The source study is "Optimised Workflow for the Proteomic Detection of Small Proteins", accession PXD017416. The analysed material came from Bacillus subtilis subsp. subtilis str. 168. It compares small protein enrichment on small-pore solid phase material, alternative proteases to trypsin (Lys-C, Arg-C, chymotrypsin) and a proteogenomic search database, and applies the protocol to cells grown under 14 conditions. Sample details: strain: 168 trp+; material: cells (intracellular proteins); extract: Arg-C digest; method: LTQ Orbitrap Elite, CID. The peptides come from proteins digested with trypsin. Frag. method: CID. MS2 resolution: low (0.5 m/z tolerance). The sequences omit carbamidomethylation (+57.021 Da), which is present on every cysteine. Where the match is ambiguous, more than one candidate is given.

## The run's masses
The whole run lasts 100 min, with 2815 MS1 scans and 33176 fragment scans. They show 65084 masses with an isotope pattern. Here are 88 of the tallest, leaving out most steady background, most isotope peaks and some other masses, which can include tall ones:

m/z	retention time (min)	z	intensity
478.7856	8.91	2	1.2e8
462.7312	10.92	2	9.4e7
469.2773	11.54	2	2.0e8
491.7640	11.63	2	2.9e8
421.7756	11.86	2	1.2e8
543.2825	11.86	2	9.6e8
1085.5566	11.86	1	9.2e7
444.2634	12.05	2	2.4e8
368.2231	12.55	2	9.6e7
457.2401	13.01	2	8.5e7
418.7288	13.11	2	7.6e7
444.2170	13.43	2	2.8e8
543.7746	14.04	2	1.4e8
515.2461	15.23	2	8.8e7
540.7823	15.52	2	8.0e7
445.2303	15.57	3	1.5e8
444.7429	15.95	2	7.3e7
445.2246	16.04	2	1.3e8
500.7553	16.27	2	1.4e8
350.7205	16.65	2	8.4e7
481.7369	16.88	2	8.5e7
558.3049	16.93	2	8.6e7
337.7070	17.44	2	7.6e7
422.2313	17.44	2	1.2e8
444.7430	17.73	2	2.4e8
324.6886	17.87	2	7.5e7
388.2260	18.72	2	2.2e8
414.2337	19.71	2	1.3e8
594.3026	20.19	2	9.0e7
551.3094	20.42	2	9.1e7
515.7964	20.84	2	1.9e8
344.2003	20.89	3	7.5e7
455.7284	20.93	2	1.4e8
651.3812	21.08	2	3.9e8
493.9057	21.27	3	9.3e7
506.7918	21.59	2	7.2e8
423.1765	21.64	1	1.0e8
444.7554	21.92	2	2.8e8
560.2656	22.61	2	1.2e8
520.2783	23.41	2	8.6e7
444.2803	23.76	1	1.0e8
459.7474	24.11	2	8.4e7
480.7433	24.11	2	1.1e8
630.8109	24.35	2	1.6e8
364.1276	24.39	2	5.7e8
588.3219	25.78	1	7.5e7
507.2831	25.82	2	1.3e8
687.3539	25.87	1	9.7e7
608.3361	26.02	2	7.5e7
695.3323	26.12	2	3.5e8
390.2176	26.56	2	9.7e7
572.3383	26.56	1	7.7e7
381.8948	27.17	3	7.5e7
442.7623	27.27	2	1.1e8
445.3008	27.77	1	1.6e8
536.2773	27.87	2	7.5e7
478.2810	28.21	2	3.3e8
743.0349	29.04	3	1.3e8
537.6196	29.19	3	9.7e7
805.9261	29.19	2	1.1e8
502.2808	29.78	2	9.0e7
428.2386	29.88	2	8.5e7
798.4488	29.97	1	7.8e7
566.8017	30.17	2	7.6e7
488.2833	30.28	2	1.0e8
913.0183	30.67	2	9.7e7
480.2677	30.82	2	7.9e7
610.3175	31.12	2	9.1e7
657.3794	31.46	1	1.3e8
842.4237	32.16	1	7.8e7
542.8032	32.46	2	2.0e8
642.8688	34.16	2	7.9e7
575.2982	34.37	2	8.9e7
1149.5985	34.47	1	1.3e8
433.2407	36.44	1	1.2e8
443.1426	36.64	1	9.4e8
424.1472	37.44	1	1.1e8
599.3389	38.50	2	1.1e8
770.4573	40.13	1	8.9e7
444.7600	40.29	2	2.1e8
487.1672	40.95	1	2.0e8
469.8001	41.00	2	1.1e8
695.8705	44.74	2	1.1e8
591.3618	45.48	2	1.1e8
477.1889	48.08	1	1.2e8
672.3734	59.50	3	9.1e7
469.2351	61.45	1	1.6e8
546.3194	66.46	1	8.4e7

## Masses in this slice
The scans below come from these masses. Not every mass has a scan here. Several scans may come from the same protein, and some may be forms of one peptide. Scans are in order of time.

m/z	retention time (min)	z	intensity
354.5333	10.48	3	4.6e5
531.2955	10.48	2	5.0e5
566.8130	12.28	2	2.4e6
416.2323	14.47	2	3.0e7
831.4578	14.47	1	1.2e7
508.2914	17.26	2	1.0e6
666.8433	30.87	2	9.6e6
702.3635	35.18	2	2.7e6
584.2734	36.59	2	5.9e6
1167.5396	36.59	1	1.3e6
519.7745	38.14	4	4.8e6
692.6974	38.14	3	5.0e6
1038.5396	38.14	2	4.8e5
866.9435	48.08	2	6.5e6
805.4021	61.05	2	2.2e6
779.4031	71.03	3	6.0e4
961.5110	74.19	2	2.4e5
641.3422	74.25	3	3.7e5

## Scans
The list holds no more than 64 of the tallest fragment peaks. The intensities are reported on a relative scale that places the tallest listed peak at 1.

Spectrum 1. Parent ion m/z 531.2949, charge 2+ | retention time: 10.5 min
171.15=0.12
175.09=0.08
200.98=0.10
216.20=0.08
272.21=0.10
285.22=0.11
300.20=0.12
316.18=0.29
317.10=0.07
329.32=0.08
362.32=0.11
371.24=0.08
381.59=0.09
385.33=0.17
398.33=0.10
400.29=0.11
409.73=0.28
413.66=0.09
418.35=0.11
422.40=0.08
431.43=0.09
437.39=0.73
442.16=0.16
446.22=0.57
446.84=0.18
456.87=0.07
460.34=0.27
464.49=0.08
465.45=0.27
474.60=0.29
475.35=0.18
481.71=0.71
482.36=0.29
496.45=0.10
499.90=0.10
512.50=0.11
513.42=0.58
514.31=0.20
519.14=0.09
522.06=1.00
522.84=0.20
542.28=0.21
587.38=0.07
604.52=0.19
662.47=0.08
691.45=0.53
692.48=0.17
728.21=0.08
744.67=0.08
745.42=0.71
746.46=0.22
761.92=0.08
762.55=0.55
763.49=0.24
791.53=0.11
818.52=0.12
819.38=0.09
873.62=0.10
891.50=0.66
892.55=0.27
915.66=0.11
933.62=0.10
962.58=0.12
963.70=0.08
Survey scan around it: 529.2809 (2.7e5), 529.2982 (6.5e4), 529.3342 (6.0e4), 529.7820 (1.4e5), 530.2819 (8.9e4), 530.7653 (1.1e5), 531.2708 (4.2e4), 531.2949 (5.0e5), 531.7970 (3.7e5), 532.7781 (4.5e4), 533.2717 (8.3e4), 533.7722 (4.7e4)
Likeliest peptide: VAEASELSKK - secure, 99%
Source protein: DNA-binding protein HU 1 (hbs, P08821)
Fragment matches: [(522.06, "prec-18^2"), (437.39, "y8-18^2"), (481.71, "y9^2"), (745.42, "y7-17"), (891.50, "y8"), (446.22, "y8^2"), (762.55, "y7"), (691.45, "y6"), (892.55, "y8 iso1"), (763.49, "y7 iso1"), (746.46, "y7-17 iso1"), (604.52, "y5"), (475.35, "y4"), (692.48, "y6 iso1"), (171.15, "b2"), (300.20, "b3"), (962.58, "y9"), (362.32, "y3"), (915.66, "b9"), (272.21, "a3"), (963.70, "y9 iso1"), (371.24, "b4")]

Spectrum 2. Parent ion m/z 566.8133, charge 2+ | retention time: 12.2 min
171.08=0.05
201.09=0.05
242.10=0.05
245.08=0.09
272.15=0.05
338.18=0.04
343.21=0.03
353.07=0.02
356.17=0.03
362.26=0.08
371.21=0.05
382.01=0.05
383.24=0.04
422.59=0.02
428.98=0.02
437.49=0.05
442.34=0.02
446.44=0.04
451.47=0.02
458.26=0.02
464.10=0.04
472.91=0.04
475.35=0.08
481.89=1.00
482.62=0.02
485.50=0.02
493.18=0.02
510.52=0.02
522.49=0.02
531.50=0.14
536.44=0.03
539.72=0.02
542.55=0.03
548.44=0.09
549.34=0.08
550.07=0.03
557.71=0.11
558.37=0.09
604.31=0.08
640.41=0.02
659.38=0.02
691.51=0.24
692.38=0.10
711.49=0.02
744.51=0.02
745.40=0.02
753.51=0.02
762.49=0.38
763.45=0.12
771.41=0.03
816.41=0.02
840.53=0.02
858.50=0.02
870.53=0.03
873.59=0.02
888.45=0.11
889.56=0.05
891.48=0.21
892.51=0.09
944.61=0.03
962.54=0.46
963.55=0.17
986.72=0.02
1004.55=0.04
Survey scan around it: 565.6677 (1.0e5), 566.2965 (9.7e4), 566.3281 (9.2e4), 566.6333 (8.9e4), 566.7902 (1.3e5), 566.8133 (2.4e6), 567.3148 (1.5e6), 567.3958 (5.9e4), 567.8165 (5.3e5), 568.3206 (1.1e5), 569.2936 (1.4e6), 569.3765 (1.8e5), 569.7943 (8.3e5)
Relative to scan 1, this peptide measures about 71.04 Da heavier. Shared peaks include scan 1's y4, y5, y6, y7, y8, y8^2, y9 and y9^2. Shifted by that mass: scan 1's b2 to 242.10 (b3 here), b3 to 371.21 (b4 here), b4 to 442.34 (b5 here).
Likeliest peptide: AVAEASELSKK - secure, 99%
Source protein: DNA-binding protein HU 1 (hbs, P08821)
Fragment matches: [(481.89, "y9^2"), (962.54, "y9"), (762.49, "y7"), (691.51, "y6"), (891.48, "y8"), (963.55, "y9 iso1"), (531.50, "y10^2"), (763.45, "y7 iso1"), (557.71, "prec-18^2"), (692.38, "y6 iso1"), (892.51, "y8 iso1"), (475.35, "y4"), (362.26, "y3"), (604.31, "y5"), (242.10, "b3"), (371.21, "b4"), (171.08, "b2"), (446.44, "y8^2"), (343.21, "a4"), (944.61, "y9-18"), (771.41, "b8"), (858.50, "b9"), (442.34, "b5"), (840.53, "b9-18"), (640.41, "b7-18"), (745.40, "y7-17")]

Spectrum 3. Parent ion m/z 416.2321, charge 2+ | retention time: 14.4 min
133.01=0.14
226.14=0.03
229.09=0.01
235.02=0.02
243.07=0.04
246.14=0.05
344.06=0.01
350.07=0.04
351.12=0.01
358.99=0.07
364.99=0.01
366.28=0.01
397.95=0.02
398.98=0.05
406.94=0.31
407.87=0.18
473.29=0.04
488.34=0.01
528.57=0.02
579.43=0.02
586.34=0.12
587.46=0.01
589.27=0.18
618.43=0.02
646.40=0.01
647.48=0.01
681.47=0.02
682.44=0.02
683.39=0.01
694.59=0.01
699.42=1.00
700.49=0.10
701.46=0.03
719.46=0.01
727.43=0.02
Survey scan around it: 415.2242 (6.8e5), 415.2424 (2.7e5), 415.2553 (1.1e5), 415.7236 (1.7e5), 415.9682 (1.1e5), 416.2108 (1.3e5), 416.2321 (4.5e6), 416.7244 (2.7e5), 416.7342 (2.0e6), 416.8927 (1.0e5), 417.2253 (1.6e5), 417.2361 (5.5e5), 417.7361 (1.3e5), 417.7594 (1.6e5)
Likeliest peptide: NKTELIN - secure, 99%
Source protein: DNA-binding protein HU 1 (hbs, P08821)
Fragment matches: [(699.42, "b6"), (406.94, "prec-18^2"), (589.27, "y5"), (133.01, "y1"), (586.34, "b5"), (700.49, "b6 iso1"), (246.14, "y2"), (243.07, "b2"), (473.29, "b4"), (226.14, "b2-17"), (682.44, "b6-17"), (587.46, "b5 iso1")]

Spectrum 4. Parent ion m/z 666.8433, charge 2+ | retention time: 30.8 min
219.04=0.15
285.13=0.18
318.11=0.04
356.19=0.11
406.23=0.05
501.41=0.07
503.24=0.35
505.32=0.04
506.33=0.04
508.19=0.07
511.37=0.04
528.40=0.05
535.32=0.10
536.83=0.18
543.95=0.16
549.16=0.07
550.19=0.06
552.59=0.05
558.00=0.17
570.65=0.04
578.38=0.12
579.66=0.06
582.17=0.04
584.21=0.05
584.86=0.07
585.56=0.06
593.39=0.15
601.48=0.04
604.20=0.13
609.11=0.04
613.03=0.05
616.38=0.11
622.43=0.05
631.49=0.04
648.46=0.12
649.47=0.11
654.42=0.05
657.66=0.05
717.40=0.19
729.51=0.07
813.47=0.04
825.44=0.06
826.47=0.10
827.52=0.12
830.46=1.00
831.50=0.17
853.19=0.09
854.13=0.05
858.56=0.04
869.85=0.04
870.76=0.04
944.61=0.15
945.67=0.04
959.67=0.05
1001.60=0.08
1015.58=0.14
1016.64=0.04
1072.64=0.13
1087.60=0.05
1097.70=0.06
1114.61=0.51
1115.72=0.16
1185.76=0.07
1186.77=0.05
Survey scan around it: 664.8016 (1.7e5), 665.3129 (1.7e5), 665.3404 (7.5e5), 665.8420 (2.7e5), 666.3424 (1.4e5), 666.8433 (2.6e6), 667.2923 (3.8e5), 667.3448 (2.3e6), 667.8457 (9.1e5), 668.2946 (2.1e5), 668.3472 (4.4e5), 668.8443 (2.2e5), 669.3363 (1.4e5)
Likeliest peptide: MNKTELINAVAE - secure, 99%
Source protein: DNA-binding protein HU 1 (hbs, P08821)
Fragment matches: [(830.46, "b7"), (1114.61, "b10"), (503.24, "y5"), (717.40, "b6"), (558.00, "b10^2"), (831.50, "b7 iso1"), (1115.72, "b10 iso1"), (593.39, "b11^2"), (944.61, "b8"), (219.04, "y2"), (1015.58, "b9"), (604.20, "b5"), (356.19, "b3-18"), (616.38, "y6"), (535.32, "y10-18^2"), (729.51, "y7"), (1185.76, "b11"), (1097.70, "b10-17"), (1087.60, "y10"), (959.67, "y9"), (1186.77, "b11 iso1"), (813.47, "b7-17"), (601.48, "y11^2"), (1016.64, "b9 iso1"), (318.11, "y3"), (945.67, "b8 iso1"), (858.56, "y8")]

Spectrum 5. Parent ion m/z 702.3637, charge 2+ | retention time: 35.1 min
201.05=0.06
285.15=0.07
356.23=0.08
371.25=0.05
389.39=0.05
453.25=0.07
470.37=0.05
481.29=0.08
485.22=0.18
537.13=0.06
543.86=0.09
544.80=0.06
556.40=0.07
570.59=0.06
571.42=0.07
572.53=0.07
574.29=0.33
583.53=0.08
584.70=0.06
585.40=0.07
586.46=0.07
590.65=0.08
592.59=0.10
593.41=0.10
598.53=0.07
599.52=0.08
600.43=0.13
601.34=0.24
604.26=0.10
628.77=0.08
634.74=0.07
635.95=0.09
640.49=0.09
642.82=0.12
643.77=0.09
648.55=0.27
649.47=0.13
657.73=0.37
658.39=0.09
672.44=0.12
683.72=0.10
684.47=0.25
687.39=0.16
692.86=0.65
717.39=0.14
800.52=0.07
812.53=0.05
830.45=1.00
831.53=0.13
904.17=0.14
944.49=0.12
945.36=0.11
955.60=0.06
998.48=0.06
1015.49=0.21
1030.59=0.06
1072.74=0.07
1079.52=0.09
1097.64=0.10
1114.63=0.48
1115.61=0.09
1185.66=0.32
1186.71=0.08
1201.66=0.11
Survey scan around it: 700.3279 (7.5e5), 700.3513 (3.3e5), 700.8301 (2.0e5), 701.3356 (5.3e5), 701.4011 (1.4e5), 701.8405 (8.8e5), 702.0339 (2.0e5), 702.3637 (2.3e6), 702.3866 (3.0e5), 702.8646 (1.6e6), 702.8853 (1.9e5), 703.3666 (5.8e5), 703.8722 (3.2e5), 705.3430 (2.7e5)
Compared with scan 4, this peptide measures about 71.04 Da heavier. Shared peaks include scan 4's b5, b6, b7, b8, b9, b10, b11 and b11^2. Moved by the same mass: scan 4's y3 to 389.39 (y4 here), y5 to 574.29 (y6 here), y6 to 687.39 (y7 here), y7 to 800.52 (y8 here), y9 to 1030.59 (y10 here).
Likeliest peptide: MNKTELINAVAEA - secure, 99%
Source protein: DNA-binding protein HU 1 (hbs, P08821)
Fragment matches: [(830.45, "b7"), (692.86, "prec-18^2"), (1114.63, "b10"), (657.73, "b12^2"), (574.29, "y6"), (1185.66, "b11"), (1015.49, "b9"), (687.39, "y7"), (717.39, "b6"), (831.53, "b7 iso1"), (944.49, "b8"), (604.26, "b5"), (593.41, "b11^2"), (1097.64, "b10-17"), (1115.61, "b10 iso1"), (356.23, "b3-18"), (1186.71, "b11 iso1"), (800.52, "y8"), (556.40, "y6-18"), (201.05, "y2-18"), (1030.59, "y10"), (998.48, "b9-17"), (389.39, "y4"), (371.25, "y4-18"), (812.53, "b7-18")]

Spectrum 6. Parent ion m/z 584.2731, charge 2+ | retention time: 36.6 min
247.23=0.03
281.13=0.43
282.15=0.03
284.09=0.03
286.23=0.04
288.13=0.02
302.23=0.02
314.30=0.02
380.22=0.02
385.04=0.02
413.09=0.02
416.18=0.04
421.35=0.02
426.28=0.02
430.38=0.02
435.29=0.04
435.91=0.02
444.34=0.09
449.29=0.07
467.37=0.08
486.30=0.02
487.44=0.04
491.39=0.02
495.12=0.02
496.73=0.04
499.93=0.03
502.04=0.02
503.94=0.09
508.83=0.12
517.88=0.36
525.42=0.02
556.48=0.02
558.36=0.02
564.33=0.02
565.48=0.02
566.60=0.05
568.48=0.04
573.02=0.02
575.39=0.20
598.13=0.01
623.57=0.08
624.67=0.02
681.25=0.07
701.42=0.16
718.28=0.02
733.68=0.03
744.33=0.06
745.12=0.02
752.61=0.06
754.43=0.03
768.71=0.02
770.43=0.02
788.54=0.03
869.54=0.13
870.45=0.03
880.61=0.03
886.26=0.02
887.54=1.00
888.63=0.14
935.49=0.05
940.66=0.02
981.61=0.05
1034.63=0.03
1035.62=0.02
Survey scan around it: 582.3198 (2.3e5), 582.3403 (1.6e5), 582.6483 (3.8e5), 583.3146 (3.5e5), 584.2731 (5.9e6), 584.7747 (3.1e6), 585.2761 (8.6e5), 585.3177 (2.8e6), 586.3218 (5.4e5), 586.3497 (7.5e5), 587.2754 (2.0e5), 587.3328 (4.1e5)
Likeliest peptide: DATKAVDSVFD - probable, 90%
Source protein: DNA-binding protein HU 1 (hbs, P08821)
Fragment matches: [(887.54, "b9"), (281.13, "y2"), (517.88, "b10^2 or y10-18^2"), (575.39, "prec-18^2"), (701.42, "b7"), (888.63, "b9 iso1"), (869.54, "b9-18"), (508.83, "b10-18^2"), (444.34, "b9^2"), (467.37, "y4"), (449.29, "y4-18"), (681.25, "y6"), (752.61, "y7"), (981.61, "y9"), (568.48, "b6-18"), (416.18, "b4"), (487.44, "b5"), (788.54, "b8"), (880.61, "y8"), (770.43, "b8-18")]

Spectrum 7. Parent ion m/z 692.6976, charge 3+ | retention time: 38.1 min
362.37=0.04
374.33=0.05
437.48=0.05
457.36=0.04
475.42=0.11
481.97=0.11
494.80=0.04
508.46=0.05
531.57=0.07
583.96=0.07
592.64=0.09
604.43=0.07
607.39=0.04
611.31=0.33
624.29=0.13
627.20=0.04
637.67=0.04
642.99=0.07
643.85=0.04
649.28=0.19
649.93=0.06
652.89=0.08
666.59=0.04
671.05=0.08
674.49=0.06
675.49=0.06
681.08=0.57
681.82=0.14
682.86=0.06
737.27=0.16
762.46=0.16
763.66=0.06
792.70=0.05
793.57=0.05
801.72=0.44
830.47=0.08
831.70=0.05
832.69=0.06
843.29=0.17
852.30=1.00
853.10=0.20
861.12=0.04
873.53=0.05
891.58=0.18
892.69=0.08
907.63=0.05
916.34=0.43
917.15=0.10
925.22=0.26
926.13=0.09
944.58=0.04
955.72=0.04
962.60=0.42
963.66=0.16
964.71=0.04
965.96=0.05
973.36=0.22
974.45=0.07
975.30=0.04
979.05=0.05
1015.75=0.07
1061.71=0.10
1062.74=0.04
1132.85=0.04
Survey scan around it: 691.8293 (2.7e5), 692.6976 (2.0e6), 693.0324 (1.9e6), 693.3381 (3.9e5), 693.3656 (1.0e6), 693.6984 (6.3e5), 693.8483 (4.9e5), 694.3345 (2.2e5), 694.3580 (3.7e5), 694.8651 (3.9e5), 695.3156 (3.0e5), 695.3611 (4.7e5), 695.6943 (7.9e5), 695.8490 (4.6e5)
Against scan 5, this peptide measures about 672.36 Da heavier. The peaks in common include scan 5's b7, b8 and b9. Moved by the same mass: that scan's y4 to 1061.71 (y10 here).
Likeliest peptide: MNKTELINAVAEASELSKK - secure, 99%
Source protein: DNA-binding protein HU 1 (hbs, P08821)
Fragment matches: [(852.30, "y16^2"), (801.72, "y15^2 or b15^2"), (916.34, "y17^2"), (962.60, "y9"), (611.31, "y17^3"), (973.36, "y18^2"), (891.58, "y8"), (963.66, "y9 iso1"), (762.46, "y7"), (737.27, "y14^2 or b14^2"), (624.29, "y12^2"), (475.42, "y4"), (481.97, "y9^2"), (1061.71, "y10"), (892.69, "y8 iso1"), (830.47, "b7"), (531.57, "y10^2"), (1015.75, "b9"), (674.49, "y6-17"), (763.66, "y7 iso1"), (374.33, "b3"), (508.46, "b9^2"), (873.53, "y8-18"), (1132.85, "y11"), (944.58, "b8"), (362.37, "y3"), (1062.74, "y10 iso1")]

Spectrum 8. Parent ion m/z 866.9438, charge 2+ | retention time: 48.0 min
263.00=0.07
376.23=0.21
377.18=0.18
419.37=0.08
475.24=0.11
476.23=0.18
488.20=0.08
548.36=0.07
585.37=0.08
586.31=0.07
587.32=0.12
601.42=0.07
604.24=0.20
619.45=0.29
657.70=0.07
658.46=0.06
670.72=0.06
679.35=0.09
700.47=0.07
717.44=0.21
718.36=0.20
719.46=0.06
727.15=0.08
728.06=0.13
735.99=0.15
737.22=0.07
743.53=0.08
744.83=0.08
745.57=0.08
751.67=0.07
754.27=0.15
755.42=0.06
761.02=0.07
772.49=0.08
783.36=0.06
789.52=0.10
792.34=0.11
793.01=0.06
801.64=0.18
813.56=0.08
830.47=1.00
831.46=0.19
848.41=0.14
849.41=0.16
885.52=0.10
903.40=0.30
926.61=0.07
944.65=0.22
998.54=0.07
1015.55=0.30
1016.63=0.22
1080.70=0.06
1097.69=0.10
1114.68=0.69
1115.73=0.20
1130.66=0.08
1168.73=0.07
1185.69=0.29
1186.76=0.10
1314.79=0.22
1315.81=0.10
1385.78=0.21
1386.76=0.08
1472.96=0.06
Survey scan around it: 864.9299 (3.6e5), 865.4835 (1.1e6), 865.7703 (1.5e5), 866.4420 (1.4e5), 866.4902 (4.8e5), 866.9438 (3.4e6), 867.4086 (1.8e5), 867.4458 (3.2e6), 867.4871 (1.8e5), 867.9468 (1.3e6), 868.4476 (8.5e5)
Compared with scan 5, the neutral mass is about 329.16 Da heavier. Recurring here: that scan's b5, b6, b7, b8, b9, b10 and b11. Shifted by that mass: that scan's y6 to 903.40 (y9 here), y7 to 1016.63 (y10 here).
Likeliest peptide: MNKTELINAVAEASEL - secure, 99%
Source protein: DNA-binding protein HU 1 (hbs, P08821)
Fragment matches: [(830.47, "b7"), (1114.68, "b10"), (903.40, "y9"), (1015.55, "b9"), (619.45, "y6"), (1185.69, "b11"), (1314.79, "b12"), (1016.63, "y10"), (944.65, "b8"), (1385.78, "b13"), (717.44, "b6"), (604.24, "b5"), (1115.73, "b10 iso1"), (831.46, "b7 iso1"), (801.64, "y15^2 or b15^2"), (587.32, "b5-17"), (475.24, "b4"), (789.52, "y8"), (1315.81, "b12 iso1"), (1097.69, "b10-17"), (885.52, "y9-18"), (1186.76, "b11 iso1"), (813.56, "b7-17"), (1386.76, "b13 iso1"), (419.37, "y4"), (1168.73, "b11-17"), (548.36, "y5"), (601.42, "y6-18"), (926.61, "b8-18"), (1472.96, "b14")]

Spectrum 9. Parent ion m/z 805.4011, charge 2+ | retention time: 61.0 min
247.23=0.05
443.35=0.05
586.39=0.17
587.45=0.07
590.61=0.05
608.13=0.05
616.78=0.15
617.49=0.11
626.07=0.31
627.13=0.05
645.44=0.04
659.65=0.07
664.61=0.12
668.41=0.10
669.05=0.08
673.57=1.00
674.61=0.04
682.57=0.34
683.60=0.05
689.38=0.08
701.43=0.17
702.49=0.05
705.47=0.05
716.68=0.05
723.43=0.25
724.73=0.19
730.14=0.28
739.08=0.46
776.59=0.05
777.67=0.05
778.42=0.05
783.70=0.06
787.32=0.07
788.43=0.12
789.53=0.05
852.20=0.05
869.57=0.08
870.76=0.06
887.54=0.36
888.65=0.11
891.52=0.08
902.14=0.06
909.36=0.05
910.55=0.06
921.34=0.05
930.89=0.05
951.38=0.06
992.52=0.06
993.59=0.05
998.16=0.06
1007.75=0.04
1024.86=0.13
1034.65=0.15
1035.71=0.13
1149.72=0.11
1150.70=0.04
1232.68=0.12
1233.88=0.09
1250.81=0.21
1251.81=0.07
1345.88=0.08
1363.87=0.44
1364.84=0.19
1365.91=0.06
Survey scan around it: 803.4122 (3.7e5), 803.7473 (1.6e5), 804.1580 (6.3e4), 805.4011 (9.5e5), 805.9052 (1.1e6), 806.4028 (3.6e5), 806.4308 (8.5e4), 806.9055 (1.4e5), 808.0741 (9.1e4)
Compared with scan 6, the neutral mass is about 442.26 Da heavier. The peaks in common include scan 6's b7, b8 and b9. Shifted by that mass: scan 6's y2 to 723.43 (y6 here).
Likeliest peptide: DATKAVDSVFDTILD - secure, 99%
Source protein: DNA-binding protein HU 1 (hbs, P08821)
Fragment matches: [(739.08, "b14^2 or y14-18^2"), (1363.87, "b13"), (887.54, "b9"), (682.57, "b13^2"), (626.07, "b12^2"), (730.14, "b14-18^2"), (723.43, "y6"), (1250.81, "b12"), (1364.84, "b13 iso1"), (586.39, "b6"), (701.43, "b7"), (1034.65, "b10"), (1232.68, "b12-18"), (788.43, "b8"), (888.65, "b9 iso1"), (1149.72, "b11"), (1345.88, "b13-18"), (891.52, "y8-18"), (869.57, "b9-18"), (1251.81, "b12 iso1"), (587.45, "b6 iso1"), (702.49, "b7 iso1"), (789.53, "b8 iso1"), (247.23, "y2"), (443.35, "y4-18"), (705.47, "y6-18"), (1150.70, "b11 iso1")]

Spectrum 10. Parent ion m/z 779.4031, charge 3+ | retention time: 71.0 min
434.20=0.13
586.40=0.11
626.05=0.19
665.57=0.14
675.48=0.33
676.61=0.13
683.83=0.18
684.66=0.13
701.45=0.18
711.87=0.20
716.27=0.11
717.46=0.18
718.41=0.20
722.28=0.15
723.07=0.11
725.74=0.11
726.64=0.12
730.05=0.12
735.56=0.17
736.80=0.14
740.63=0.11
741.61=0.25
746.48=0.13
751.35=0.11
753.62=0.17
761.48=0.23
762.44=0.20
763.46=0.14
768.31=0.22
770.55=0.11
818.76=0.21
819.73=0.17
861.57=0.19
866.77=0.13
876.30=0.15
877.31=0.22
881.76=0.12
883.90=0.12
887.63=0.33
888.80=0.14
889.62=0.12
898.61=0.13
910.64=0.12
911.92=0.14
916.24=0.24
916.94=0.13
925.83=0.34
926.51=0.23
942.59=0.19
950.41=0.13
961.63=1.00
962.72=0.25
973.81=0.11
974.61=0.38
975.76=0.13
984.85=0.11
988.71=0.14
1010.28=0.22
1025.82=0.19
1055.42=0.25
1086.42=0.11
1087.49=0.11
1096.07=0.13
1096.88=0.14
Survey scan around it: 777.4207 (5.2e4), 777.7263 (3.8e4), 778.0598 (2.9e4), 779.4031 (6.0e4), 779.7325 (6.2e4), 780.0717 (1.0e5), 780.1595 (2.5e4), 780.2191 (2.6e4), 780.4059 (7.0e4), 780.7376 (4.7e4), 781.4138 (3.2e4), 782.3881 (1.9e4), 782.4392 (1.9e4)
Relative to scan 9, the neutral mass is about 726.40 Da heavier. The peaks in common include scan 9's b6, b7, b9 and b12^2.
Likeliest peptide: DATKAVDSVFDTILDALKNGDK - probable, 90%
Source protein: DNA-binding protein HU 1 (hbs, P08821)
Fragment matches: [(925.83, "y17^2"), (887.63, "b9"), (818.76, "y15^2"), (626.05, "b12^2"), (701.45, "b7"), (586.40, "b6")]

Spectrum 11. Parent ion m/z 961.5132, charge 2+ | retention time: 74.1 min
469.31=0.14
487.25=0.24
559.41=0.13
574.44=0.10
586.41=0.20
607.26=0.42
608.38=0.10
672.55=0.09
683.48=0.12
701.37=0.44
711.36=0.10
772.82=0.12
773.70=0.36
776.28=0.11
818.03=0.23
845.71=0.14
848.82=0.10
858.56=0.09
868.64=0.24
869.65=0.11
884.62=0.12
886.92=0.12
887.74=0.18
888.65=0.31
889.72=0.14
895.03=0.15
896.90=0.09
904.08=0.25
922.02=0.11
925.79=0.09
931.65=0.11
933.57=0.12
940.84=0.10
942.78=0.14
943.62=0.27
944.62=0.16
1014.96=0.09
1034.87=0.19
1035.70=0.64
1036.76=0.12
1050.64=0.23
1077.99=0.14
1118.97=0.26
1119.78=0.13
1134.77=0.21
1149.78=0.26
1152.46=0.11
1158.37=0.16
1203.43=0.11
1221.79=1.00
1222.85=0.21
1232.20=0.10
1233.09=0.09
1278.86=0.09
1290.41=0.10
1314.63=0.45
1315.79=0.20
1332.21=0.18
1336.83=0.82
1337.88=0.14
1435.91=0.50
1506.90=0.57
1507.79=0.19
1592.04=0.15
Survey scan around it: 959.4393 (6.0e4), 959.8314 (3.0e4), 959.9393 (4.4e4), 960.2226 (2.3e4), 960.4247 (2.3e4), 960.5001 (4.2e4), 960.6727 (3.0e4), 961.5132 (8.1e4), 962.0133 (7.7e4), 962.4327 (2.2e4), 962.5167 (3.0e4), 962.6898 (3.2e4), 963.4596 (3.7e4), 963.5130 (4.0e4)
Relative to scan 9, the neutral mass is about 312.22 Da heavier. Recurring here: that scan's b6, b7 and b11. Shifted by that mass: scan 9's y2 to 559.41 (y5 here), y6 to 1035.70 (y9 here).
Likeliest peptide: DATKAVDSVFDTILDALK - secure, 99%
Source protein: DNA-binding protein HU 1 (hbs, P08821)
Fragment matches: [(1221.79, "y11"), (1336.83, "y12"), (1035.70, "y9"), (1506.90, "y14"), (1435.91, "y13"), (701.37, "b7"), (773.70, "y7"), (888.65, "y8"), (1149.78, "b11"), (904.08, "y17^2"), (487.25, "b5"), (868.64, "y16^2"), (818.03, "y15^2"), (1134.77, "y10"), (1222.85, "y11 iso1"), (586.41, "b6"), (1507.79, "y14 iso1"), (1592.04, "b15"), (469.31, "b5-18"), (1337.88, "y12 iso1"), (889.72, "y8 iso1"), (559.41, "y5"), (683.48, "b7-18"), (1036.76, "y9 iso1"), (672.55, "y6")]

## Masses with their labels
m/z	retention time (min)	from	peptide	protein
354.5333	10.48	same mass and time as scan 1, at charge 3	VAEASELSKK	hbs
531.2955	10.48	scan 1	VAEASELSKK	hbs
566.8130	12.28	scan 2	AVAEASELSKK	hbs
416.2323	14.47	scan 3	NKTELIN	hbs
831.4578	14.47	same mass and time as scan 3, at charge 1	NKTELIN	hbs
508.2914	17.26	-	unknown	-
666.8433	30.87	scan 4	MNKTELINAVAE	hbs
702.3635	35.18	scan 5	MNKTELINAVAEA	hbs
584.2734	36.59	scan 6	DATKAVDSVFD	hbs
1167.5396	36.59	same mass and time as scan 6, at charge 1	DATKAVDSVFD	hbs
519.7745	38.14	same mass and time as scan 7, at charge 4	MNKTELINAVAEASELSKK	hbs
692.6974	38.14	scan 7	MNKTELINAVAEASELSKK	hbs
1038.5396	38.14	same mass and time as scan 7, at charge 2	MNKTELINAVAEASELSKK	hbs
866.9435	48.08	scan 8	MNKTELINAVAEASEL	hbs
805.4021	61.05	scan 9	DATKAVDSVFDTILD	hbs
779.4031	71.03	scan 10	DATKAVDSVFDTILDALKNGDK	hbs
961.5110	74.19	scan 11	DATKAVDSVFDTILDALK	hbs
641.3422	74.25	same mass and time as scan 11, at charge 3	DATKAVDSVFDTILDALK	hbs

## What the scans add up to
- Scans 1, 2, 3, 4, 5, 6, 7, 8, 9, 10 and 11: 11 peptides of DNA-binding protein HU 1 (hbs, P08821). These scans cover residues 1-41 of its 92 residues.